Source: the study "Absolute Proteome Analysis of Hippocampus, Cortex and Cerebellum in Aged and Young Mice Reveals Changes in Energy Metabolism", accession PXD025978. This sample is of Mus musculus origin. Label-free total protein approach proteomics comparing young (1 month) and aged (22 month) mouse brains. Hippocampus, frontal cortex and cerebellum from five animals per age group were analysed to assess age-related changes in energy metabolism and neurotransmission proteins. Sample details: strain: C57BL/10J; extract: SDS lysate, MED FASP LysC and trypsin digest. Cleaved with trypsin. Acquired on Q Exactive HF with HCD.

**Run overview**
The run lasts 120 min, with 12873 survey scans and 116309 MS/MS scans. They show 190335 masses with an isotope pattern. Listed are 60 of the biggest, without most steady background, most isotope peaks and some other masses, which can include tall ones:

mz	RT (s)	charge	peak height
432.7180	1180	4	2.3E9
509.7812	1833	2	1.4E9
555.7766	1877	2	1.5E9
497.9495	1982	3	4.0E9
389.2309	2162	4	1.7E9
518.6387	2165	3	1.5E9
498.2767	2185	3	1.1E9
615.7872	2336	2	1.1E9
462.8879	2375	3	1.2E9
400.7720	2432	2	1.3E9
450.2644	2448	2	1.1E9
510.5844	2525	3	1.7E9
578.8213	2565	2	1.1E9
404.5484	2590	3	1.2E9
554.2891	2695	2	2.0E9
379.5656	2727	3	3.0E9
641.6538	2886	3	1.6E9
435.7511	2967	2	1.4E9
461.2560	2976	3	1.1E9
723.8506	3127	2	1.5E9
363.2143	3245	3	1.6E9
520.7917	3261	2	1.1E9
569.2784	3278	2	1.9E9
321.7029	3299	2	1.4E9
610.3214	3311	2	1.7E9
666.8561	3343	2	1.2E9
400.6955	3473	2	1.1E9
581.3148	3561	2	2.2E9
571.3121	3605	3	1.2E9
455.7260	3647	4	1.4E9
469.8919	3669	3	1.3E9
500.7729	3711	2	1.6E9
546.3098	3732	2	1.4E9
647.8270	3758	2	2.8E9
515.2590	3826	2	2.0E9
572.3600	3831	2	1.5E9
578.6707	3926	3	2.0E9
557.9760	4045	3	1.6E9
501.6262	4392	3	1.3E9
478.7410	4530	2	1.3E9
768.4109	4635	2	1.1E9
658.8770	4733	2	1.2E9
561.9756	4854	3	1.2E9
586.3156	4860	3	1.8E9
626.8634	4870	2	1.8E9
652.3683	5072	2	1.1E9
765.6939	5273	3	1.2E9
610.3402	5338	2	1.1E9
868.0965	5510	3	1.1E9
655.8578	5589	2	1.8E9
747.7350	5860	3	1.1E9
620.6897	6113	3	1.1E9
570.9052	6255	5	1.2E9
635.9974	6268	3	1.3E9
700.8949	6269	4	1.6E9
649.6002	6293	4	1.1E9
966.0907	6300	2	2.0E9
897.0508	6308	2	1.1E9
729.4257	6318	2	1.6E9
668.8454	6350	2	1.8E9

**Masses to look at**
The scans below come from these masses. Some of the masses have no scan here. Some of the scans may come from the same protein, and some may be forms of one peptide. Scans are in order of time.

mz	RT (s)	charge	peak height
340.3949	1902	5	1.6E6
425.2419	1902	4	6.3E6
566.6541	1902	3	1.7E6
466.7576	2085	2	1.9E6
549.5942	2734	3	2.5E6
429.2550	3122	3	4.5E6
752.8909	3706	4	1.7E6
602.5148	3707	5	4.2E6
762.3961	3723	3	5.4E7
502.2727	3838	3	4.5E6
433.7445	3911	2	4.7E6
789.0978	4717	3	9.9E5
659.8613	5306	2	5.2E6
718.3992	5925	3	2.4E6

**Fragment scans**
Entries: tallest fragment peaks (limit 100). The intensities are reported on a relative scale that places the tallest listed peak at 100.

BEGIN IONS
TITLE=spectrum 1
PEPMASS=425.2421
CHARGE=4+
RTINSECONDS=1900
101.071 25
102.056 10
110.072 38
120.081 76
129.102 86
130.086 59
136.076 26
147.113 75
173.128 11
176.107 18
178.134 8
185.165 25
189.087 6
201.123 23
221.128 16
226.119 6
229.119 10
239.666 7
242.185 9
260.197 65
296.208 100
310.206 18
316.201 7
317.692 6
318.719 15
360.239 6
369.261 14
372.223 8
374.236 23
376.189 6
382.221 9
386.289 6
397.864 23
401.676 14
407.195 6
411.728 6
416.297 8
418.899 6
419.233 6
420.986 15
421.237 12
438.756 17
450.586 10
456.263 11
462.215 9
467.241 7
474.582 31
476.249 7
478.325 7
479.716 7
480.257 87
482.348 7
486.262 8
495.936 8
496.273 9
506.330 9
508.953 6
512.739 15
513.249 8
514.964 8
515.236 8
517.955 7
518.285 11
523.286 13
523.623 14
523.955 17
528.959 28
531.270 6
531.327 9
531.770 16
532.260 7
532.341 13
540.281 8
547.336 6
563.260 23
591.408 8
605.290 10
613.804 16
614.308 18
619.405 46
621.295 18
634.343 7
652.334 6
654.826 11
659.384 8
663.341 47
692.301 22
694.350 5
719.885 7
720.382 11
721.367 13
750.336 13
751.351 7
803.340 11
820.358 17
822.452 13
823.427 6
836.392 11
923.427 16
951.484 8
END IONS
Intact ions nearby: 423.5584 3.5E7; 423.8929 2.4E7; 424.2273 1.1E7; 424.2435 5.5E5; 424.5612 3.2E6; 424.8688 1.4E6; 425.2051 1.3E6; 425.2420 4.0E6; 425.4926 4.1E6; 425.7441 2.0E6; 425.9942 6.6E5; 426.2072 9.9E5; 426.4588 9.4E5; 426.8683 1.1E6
Suggested sequence: LVRLHQEYQRDLK [confident]
Source protein: Nesprin-1 (Syne1, Q6ZWR6)
Peak identities: 147.113 = y1, 260.197 = y2, 531.327 = y4, 659.384 = y5, 822.452 = y6, 411.728 = y6^2, 951.484 = y7, 476.249 = y7^2, 540.281 = y8^2, 495.936 = y11^3, 528.959 = y12^3, 369.261 = b3, 482.348 = b4, 619.405 = b5, 310.206 = b5^2, 374.236 = b6^2, 438.756 = b7^2, 719.885 = b11^2, 480.257 = b11^3, 517.955 = b12^3, 129.102 = y1-18, 130.086 = y1-17, 242.185 = y2-18, 467.241 = y7-18^2, 531.270 = y8-18^2, 531.770 = y8-17^2, 185.165 = a2, 591.408 = a5, 420.986 = p-17^4, 563.260 = int YQRD, 101.071 = immonium Q, 102.056 = immonium E, 110.072 = immonium H, 136.076 = immonium Y, 421.237 = p-17^4 M+1, 496.273 = y11^3 M+1, 518.285 = b12^3 M+1, 720.382 = b11^2 M+1

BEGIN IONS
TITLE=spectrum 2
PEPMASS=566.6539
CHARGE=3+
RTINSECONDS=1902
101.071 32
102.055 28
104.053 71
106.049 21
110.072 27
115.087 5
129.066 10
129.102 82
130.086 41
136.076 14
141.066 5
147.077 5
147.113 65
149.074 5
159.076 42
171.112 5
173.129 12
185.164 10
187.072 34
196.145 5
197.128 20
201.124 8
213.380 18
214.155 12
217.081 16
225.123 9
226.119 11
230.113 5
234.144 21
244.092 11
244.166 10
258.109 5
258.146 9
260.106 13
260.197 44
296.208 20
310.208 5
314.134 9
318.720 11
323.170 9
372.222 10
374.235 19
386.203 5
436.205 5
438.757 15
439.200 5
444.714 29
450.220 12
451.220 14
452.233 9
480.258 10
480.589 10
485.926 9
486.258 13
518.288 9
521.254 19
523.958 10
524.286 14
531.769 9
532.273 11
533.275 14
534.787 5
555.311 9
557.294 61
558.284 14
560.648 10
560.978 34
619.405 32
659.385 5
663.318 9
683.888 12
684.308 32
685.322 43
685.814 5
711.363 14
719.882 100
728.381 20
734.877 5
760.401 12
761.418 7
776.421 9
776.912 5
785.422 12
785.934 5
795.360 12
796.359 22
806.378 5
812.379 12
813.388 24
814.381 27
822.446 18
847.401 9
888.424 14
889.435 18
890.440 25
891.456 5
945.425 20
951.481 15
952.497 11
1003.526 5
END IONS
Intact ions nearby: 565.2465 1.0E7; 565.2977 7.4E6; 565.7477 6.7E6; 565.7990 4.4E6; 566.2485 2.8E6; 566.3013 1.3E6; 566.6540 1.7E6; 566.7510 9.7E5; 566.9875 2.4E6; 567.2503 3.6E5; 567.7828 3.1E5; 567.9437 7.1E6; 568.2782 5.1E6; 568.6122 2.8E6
The same neutral mass as scan 1, at another charge and at about the same time. Recurring here: that scan's b5^2, b6^2, b7^2, b11^2, y1, y2, y5 and y6.
Suggested sequence: LVRLHQEYQRDLK [confident]
Source protein: Nesprin-1 (Syne1, Q6ZWR6)
Peak identities: 147.113 = y1, 260.197 = y2, 659.385 = y5, 822.446 = y6, 619.405 = b5, 310.208 = b5^2, 374.235 = b6^2, 438.757 = b7^2, 719.882 = b11^2, 776.421 = b12^2, 129.102 = y1-18, 130.086 = y1-17, 531.769 = y8-17^2, 711.363 = b11-17^2, 185.164 = a2, 560.648 = p-18^3, 560.978 = p-17^3, 101.071 = immonium Q, 102.055 = immonium E, 110.072 = immonium H, 136.076 = immonium Y, 532.273 = y8-17^2 M+1

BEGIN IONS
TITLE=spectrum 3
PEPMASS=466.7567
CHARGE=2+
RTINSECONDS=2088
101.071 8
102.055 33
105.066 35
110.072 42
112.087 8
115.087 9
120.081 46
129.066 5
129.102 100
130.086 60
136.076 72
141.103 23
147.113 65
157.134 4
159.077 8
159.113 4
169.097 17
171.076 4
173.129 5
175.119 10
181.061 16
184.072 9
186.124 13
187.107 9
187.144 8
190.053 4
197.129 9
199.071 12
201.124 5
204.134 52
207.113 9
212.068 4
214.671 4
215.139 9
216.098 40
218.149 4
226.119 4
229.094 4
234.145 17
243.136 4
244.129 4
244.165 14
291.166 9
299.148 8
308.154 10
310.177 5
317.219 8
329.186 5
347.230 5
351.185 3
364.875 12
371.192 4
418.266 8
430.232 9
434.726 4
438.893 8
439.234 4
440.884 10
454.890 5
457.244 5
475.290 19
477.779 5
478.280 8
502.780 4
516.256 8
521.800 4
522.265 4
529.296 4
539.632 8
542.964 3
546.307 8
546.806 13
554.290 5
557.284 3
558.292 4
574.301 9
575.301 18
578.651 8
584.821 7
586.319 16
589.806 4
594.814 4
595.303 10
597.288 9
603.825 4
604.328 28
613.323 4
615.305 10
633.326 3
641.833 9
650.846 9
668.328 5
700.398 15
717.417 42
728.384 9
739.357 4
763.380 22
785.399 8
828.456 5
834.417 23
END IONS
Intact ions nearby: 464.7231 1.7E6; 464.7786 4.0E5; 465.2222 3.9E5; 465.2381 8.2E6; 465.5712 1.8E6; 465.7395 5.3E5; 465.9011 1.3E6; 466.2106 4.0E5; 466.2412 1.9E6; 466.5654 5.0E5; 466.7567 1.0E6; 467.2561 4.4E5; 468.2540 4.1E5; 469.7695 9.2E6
Suggested sequence: SQLEGALSK [confident]
Source protein: Nesprin-1 (Syne1, Q6ZWR6)
Peak identities: 147.113 = y1, 234.145 = y2, 347.230 = y3, 418.266 = y4, 475.290 = y5, 604.328 = y6, 717.417 = y7, 216.098 = b2, 329.186 = b3, 129.102 = y1-18, 130.086 = y1-17, 201.124 = y4-17^2, 586.319 = y6-18, 700.398 = y7-17, 828.456 = y8-17, 199.071 = b2-17, 371.192 = int QLE, 101.071 = immonium Q, 102.055 = immonium E

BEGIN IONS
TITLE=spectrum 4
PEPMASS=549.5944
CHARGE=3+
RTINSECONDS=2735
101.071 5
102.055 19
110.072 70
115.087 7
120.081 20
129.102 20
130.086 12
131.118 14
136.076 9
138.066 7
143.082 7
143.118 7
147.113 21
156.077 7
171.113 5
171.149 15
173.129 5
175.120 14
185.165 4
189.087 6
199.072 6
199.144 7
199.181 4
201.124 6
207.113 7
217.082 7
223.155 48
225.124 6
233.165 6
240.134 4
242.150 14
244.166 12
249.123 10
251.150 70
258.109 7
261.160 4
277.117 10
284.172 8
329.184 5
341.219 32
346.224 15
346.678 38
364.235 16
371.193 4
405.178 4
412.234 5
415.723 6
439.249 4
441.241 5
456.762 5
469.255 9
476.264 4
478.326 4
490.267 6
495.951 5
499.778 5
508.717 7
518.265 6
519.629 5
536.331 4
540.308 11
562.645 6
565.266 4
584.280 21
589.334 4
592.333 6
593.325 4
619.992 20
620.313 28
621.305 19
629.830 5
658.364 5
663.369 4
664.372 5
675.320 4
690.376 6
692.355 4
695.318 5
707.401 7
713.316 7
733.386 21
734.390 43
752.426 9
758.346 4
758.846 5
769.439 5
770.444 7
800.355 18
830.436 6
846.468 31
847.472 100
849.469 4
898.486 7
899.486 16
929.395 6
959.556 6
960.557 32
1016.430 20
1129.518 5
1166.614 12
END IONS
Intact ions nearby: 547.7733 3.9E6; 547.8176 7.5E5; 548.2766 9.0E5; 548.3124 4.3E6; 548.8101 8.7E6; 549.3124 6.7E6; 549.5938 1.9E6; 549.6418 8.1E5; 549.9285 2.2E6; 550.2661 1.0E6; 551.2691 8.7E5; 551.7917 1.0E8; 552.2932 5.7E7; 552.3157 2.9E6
Suggested sequence: IQEFLSESEN[+0.9840]GQHK [confident]
Source protein: Nesprin-1 (Syne1, Q6ZWR6)
Peak identities: 147.113 = y1, 284.172 = y2, 412.234 = y3, 469.255 = y4, 584.280 = y5, 713.316 = y6, 800.355 = y7, 929.395 = y8, 1016.430 = y9, 508.717 = y9^2, 1129.518 = y10, 565.266 = y10^2, 242.150 = b2, 371.193 = b3, 518.265 = b4, 129.102 = y1-18, 130.086 = y1-17, 695.318 = y6-18, 758.346 = y13-18^2, 758.846 = y13-17^2, 225.124 = b2-17, 490.267 = a4, 405.178 = int QEF, 101.071 = immonium Q, 102.055 = immonium E, 110.072 = immonium H, 120.081 = immonium F

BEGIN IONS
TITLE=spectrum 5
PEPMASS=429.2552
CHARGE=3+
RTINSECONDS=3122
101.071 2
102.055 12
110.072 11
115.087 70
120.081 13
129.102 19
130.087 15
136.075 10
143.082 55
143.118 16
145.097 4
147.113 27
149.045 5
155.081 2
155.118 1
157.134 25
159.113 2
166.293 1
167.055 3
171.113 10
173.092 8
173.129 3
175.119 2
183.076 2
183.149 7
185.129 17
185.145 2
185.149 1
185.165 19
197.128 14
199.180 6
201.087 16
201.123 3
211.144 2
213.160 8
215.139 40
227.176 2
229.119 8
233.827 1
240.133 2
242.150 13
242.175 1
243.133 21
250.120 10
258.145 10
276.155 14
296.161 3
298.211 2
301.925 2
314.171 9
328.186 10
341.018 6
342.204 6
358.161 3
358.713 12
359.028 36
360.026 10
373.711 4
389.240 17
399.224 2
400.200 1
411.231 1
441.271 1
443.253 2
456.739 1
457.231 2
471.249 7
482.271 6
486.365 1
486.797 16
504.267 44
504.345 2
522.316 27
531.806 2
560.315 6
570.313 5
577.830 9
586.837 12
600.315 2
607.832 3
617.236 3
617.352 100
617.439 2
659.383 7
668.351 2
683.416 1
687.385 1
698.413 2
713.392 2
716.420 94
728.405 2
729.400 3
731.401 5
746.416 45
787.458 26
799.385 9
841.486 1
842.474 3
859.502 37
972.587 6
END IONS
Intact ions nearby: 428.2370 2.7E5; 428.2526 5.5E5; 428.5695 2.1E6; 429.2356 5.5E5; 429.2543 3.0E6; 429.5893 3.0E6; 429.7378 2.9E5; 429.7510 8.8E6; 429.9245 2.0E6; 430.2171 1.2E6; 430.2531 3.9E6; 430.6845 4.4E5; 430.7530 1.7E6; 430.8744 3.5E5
Suggested sequence: LEALLSVRQEK [confident]
Source protein: Nesprin-1 (Syne1, Q6ZWR6)
Peak identities: 147.113 = y1, 276.155 = y2, 560.315 = y4, 659.383 = y5, 746.416 = y6, 373.711 = y6^2, 859.502 = y7, 972.587 = y8, 486.797 = y8^2, 522.316 = y9^2, 586.837 = y10^2, 243.133 = b2, 314.171 = b3, 129.102 = y1-18, 130.087 = y1-17, 258.145 = y2-18, 728.405 = y6-18, 841.486 = y7-18, 842.474 = y7-17, 577.830 = y10-18^2, 296.161 = b3-18, 215.139 = a2, 298.211 = int ALL, 101.071 = immonium Q, 102.055 = immonium E

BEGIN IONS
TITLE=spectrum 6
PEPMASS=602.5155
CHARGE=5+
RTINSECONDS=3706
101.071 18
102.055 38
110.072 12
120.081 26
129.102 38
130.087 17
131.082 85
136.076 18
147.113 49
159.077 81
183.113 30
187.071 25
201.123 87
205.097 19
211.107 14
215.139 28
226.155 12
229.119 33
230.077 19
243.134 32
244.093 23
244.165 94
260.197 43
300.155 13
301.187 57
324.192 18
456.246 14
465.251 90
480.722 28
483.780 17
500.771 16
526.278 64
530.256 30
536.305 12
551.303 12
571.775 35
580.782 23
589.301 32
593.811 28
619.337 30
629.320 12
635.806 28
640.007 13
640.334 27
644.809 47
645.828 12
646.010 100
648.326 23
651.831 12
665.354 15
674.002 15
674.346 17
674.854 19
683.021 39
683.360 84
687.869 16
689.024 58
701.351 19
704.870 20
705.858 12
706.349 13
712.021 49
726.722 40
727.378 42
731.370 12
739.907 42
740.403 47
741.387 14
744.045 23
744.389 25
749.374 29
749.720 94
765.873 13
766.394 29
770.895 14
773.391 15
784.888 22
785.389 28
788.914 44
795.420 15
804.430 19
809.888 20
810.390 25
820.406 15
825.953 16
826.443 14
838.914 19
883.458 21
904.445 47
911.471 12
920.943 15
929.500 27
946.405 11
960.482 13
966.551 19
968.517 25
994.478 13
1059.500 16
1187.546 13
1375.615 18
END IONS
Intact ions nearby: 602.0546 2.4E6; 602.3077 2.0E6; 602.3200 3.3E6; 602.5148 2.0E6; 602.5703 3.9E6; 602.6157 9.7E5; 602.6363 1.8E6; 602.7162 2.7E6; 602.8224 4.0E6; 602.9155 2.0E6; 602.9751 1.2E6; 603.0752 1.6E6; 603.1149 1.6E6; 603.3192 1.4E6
Suggested sequence: RAAMTEHYVTQLELQDLQERHQALK [probable]
Source protein: Nesprin-1 (Syne1, Q6ZWR6)
Peak identities: 147.113 = y1, 260.197 = y2, 619.337 = y10^2, 683.360 = y11^2, 739.907 = y12^2, 804.430 = y13^2, 480.722 = b8^2, 1059.500 = b9, 530.256 = b9^2, 580.782 = b10^2, 644.809 = b11^2, 701.351 = b12^2, 765.873 = b13^2, 129.102 = y1-18, 130.087 = y1-17, 674.854 = y11-17^2, 795.420 = y13-18^2, 571.775 = b10-18^2, 635.806 = b11-18^2, 101.071 = immonium Q, 102.055 = immonium E, 110.072 = immonium H, 136.076 = immonium Y, 740.403 = y12^2 M+1

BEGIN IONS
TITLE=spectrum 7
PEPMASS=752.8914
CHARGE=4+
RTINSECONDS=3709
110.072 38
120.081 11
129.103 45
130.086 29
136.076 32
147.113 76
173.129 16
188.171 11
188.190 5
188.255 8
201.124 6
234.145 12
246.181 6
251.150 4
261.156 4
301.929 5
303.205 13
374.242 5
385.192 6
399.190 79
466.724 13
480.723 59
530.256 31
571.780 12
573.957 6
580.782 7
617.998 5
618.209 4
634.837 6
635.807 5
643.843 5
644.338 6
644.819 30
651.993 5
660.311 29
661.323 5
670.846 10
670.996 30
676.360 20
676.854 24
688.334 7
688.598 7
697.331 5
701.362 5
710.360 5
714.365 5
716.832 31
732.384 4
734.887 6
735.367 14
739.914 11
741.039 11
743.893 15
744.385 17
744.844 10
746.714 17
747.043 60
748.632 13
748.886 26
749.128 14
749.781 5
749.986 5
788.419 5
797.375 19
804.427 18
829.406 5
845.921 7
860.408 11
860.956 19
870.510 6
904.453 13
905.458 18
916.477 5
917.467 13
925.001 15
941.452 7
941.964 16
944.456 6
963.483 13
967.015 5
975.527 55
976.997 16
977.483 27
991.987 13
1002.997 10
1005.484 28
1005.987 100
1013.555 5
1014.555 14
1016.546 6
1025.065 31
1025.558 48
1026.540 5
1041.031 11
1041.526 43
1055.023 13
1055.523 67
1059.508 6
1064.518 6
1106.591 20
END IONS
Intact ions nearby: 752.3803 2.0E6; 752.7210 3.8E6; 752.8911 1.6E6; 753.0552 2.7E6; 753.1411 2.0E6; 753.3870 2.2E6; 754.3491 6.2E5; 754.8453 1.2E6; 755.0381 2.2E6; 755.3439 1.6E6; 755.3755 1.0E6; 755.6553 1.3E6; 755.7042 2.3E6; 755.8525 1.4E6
The same neutral mass as scan 6, at another charge and at about the same time. Shared peaks include scan 6's b9, b9^2, b10^2, b11^2, b12^2, y1, y12^2 and y13^2.
Suggested sequence: RAAMTEHYVTQLELQDLQERHQALK [probable]
Source protein: Nesprin-1 (Syne1, Q6ZWR6)
Peak identities: 147.113 = y1, 739.914 = y12^2, 804.427 = y13^2, 925.001 = y15^2, 975.527 = y16^2, 1025.065 = y17^2, 1106.591 = y18^2, 660.311 = b6, 797.375 = b7, 399.190 = b7^2, 480.723 = b8^2, 1059.508 = b9, 530.256 = b9^2, 580.782 = b10^2, 644.819 = b11^2, 701.362 = b12^2, 1064.518 = b18^2, 129.103 = y1-18, 130.086 = y1-17, 916.477 = y15-17^2, 967.015 = y16-17^2, 1016.546 = y17-17^2, 571.780 = b10-18^2, 635.807 = b11-18^2, 991.987 = b17-17^2, 1055.523 = b18-18^2, 748.632 = p-17^4, 173.129 = int VT-28, 201.124 = int VT, 110.072 = immonium H, 136.076 = immonium Y, 748.886 = p-17^4 M+1

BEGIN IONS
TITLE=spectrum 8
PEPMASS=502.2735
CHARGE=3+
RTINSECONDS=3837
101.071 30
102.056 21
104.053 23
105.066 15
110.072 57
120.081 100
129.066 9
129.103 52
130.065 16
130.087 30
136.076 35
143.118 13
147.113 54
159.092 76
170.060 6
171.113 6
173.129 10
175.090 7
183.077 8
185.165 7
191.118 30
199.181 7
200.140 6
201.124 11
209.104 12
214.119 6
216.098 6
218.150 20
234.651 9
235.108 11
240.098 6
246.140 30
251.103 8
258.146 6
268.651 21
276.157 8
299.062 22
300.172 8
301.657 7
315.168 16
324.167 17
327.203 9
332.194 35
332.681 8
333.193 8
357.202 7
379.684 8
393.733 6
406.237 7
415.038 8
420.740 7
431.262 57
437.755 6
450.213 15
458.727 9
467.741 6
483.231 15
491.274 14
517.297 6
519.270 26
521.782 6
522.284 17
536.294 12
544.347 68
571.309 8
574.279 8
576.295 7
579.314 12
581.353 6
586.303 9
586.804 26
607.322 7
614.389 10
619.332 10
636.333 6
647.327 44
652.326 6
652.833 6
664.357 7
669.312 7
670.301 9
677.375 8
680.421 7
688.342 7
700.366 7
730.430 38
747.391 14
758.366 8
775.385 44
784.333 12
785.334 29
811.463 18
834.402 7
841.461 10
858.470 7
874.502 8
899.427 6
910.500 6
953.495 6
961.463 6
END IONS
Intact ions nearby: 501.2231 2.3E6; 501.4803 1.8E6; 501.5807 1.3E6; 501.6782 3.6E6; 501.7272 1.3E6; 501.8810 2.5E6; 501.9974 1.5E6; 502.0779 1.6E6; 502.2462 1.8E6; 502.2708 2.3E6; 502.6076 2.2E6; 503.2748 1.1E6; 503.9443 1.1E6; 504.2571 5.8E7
Suggested sequence: ASRGFQQWLVNAK [confident]
Source protein: Nesprin-1 (Syne1, Q6ZWR6)
Peak identities: 147.113 = y1, 218.150 = y2, 332.194 = y3, 431.262 = y4, 544.347 = y5, 730.430 = y6, 519.270 = b5, 647.327 = b6, 324.167 = b6^2, 775.385 = b7, 961.463 = b8, 129.103 = y1-18, 130.087 = y1-17, 200.140 = y2-18, 201.124 = y2-17, 315.168 = y3-17, 357.202 = y6-17^2, 841.461 = y7-17, 758.366 = b7-17, 379.684 = b7-17^2, 491.274 = a5, 619.332 = a6, 747.391 = a7, 214.119 = int VN, 300.172 = int WL, 327.203 = int LVN, 101.071 = immonium Q, 120.081 = immonium F, 159.092 = immonium W

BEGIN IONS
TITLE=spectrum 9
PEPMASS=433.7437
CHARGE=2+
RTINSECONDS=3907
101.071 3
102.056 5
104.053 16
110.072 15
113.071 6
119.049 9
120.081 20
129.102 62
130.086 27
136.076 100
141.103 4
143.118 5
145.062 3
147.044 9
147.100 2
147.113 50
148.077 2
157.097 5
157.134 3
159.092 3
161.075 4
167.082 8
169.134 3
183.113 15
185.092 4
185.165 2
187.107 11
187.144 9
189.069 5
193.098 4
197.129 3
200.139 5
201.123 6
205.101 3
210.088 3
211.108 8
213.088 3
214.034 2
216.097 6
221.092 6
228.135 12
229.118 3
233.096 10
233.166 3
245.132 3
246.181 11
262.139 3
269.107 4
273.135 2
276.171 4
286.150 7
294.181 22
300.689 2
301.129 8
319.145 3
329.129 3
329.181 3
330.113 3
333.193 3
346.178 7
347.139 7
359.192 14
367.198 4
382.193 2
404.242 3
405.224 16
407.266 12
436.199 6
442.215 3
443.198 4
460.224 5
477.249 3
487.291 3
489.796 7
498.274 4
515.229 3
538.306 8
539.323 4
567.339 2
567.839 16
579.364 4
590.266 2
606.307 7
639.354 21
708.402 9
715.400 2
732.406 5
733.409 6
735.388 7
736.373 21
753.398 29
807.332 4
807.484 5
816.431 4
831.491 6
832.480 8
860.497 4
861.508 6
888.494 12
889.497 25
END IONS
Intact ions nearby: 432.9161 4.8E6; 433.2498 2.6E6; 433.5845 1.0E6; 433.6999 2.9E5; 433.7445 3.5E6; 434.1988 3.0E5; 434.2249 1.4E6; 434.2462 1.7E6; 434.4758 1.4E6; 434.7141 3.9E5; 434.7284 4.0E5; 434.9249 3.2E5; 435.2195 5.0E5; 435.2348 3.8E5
Suggested sequence: LNTMLFK [confident]
Source protein: Nesprin-1 (Syne1, Q6ZWR6)
Peak identities: 147.113 = y1, 294.181 = y2, 407.266 = y3, 538.306 = y4, 639.354 = y5, 753.398 = y6, 228.135 = b2, 329.181 = b3, 460.224 = b4, 129.102 = y1-18, 130.086 = y1-17, 276.171 = y2-18, 735.388 = y6-18, 736.373 = y6-17, 211.108 = b2-17, 442.215 = b4-18, 443.198 = b4-17, 200.139 = a2, 329.129 = int NTM-18, 346.178 = int TML, 347.139 = int NTM, 104.053 = immonium M, 120.081 = immonium F

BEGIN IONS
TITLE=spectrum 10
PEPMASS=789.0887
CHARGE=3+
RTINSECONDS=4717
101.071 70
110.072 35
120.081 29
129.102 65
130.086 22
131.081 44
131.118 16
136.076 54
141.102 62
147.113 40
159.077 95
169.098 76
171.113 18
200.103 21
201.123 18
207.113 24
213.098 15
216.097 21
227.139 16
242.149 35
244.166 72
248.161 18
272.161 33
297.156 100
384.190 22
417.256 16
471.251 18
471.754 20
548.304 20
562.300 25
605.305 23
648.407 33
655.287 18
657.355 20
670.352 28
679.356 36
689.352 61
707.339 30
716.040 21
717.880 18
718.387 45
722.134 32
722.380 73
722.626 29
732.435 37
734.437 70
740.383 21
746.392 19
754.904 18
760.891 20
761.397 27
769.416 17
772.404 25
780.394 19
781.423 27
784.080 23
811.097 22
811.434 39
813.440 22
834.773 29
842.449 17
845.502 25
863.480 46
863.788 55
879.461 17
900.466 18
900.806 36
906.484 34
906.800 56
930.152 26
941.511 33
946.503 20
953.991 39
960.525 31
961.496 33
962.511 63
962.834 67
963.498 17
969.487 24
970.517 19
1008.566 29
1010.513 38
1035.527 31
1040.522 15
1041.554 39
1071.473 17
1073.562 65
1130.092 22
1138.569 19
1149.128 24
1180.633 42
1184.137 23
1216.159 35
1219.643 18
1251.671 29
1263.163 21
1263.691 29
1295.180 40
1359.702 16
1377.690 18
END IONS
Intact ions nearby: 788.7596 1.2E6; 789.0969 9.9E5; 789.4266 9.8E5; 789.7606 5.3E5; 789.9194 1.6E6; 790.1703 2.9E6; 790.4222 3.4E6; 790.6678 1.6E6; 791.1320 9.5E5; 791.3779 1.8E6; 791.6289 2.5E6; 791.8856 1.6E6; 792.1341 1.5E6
Suggested sequence: SFVHRVSQLSSQ[+0.9840]YLALSNVTK [likely]
Source protein: Nesprin-1 (Syne1, Q6ZWR6), if the peptide is right
Peak identities: 147.113 = y1, 248.161 = y2, 548.304 = y5, 732.435 = y7, 845.502 = y8, 1008.566 = y9, 813.440 = b7, 941.511 = b8, 471.251 = b8^2, 679.356 = b12^2, 760.891 = b13^2, 129.102 = y1-18, 130.086 = y1-17, 811.434 = y15-18^2, 562.300 = b10-18^2, 670.352 = b12-18^2, 900.466 = b16-18^2, 207.113 = a2, 101.071 = immonium Q, 110.072 = immonium H, 120.081 = immonium F, 136.076 = immonium Y, 471.754 = b8^2 M+1, 761.397 = b13^2 M+1

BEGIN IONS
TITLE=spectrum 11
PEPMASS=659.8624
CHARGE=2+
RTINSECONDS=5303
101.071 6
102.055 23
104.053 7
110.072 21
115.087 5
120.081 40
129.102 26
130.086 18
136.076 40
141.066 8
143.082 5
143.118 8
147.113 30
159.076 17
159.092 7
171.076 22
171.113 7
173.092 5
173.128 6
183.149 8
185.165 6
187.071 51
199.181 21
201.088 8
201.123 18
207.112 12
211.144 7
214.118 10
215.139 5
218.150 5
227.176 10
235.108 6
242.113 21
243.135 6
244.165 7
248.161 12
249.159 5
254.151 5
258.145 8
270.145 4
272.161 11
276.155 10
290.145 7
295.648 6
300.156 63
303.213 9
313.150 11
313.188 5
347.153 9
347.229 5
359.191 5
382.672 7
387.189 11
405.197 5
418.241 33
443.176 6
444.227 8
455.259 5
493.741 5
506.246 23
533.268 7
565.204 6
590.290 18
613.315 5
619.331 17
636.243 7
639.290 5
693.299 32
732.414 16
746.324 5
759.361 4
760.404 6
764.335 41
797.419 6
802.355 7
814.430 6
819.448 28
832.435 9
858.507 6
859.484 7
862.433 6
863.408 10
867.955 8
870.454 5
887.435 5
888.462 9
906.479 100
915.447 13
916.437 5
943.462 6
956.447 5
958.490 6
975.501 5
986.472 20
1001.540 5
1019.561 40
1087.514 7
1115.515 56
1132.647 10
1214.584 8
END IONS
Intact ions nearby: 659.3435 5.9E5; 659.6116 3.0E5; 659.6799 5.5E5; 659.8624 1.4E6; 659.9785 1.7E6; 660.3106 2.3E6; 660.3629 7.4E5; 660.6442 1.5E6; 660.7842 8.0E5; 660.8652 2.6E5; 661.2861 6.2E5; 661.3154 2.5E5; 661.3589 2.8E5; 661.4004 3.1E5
Suggested sequence: GELLSSLLTEEK [confident]
Source protein: Nesprin-1 (Syne1, Q6ZWR6)
Peak identities: 147.113 = y1, 276.155 = y2, 405.197 = y3, 506.246 = y4, 619.331 = y5, 732.414 = y6, 819.448 = y7, 906.479 = y8, 1019.561 = y9, 1132.647 = y10, 187.071 = b2, 300.156 = b3, 129.102 = y1-18, 130.086 = y1-17, 258.145 = y2-18, 387.189 = y3-18, 888.462 = y8-18, 159.076 = a2, 272.161 = a3, 102.055 = immonium E
Probable co-eluting peptide: GDYFRYLAEVACGDDRK (3+, m/z 659.98): 303.213 = y2, 418.241 = y3, 533.268 = y4, 590.290 = y5, 639.290 = b5, 693.299 = y6, 764.335 = y7, 802.355 = b6, 863.408 = y8, 986.472 = b8, 1115.515 = b9, 1214.584 = b10

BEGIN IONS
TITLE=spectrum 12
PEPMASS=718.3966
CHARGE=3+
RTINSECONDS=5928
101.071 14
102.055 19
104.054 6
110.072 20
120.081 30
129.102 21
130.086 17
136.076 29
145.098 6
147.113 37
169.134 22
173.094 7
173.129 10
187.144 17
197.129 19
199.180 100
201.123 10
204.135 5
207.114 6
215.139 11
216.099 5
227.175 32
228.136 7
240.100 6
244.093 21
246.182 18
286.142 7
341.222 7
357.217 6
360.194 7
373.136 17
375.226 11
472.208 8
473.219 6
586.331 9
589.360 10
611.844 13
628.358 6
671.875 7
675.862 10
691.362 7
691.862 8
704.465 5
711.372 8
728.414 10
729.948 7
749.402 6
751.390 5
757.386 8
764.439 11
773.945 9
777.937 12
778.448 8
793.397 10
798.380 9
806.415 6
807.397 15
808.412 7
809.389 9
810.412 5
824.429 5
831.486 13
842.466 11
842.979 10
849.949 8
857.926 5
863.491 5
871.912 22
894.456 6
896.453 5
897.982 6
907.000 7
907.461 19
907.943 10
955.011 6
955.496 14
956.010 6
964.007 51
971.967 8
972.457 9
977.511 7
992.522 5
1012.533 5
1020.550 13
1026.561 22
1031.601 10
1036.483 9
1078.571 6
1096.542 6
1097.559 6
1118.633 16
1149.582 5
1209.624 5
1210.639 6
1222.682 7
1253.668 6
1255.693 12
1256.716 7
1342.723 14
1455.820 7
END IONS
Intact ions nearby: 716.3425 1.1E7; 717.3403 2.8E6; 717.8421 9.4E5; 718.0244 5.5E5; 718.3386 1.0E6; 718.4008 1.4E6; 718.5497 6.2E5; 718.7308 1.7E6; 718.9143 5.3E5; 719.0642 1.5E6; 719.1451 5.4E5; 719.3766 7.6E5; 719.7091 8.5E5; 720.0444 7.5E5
Suggested sequence: LLNEEVLSHSSLLETIEVK [confident]
Source protein: Nesprin-1 (Syne1, Q6ZWR6)
Peak identities: 147.113 = y1, 246.182 = y2, 375.226 = y3, 589.360 = y5, 831.486 = y7, 1031.601 = y9, 1118.633 = y10, 1255.693 = y11, 628.358 = y11^2, 1342.723 = y12, 671.875 = y12^2, 1455.820 = y13, 728.414 = y13^2, 777.937 = y14^2, 842.466 = y15^2, 907.000 = y16^2, 964.007 = y17^2, 1020.550 = y18^2, 227.175 = b2, 341.222 = b3, 1209.624 = b11, 129.102 = y1-18, 130.086 = y1-17, 357.217 = y3-18, 897.982 = y16-18^2, 955.011 = y17-18^2, 955.496 = y17-17^2, 824.429 = b15-18^2, 199.180 = a2, 173.129 = int LS-28, 187.144 = int TI-28, 197.129 = int TI-18, 201.123 = int LS, 215.139 = int TI, 216.099 = int NE-28, 228.136 = int LN, 244.093 = int NE, 373.136 = int NEE, 472.208 = int NEEV, 102.055 = immonium E, 110.072 = immonium H

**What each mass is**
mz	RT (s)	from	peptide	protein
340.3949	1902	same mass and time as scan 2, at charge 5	LVRLHQEYQRDLK	Syne1
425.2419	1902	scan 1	LVRLHQEYQRDLK	Syne1
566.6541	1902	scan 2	LVRLHQEYQRDLK	Syne1
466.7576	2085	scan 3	SQLEGALSK	Syne1
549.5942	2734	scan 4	IQEFLSESEN[+0.9840]GQHK	Syne1
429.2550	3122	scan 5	LEALLSVRQEK	Syne1
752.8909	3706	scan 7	RAAMTEHYVTQLELQDLQERHQALK	Syne1
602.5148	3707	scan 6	RAAMTEHYVTQLELQDLQERHQALK	Syne1
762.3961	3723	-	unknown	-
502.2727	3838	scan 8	ASRGFQQWLVNAK	Syne1
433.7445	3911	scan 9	LNTMLFK	Syne1
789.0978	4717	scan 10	SFVHRVSQLSSQ[+0.9840]YLALSNVTK (uncertain)	Syne1, if the peptide is right
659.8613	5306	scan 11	GELLSSLLTEEK	Syne1
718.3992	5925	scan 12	LLNEEVLSHSSLLETIEVK	Syne1

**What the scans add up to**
- Scans 1, 2, 3, 4, 5, 6, 7, 8, 9, 11 and 12: 9 peptides of Nesprin-1 (Syne1, Q6ZWR6). These scans cover residues 3070-3082, 3105-3137, 3321-3331, 3380-3388, 3432-3475 and 3488-3500 of its 8799 residues. Scan 10 may belong here too.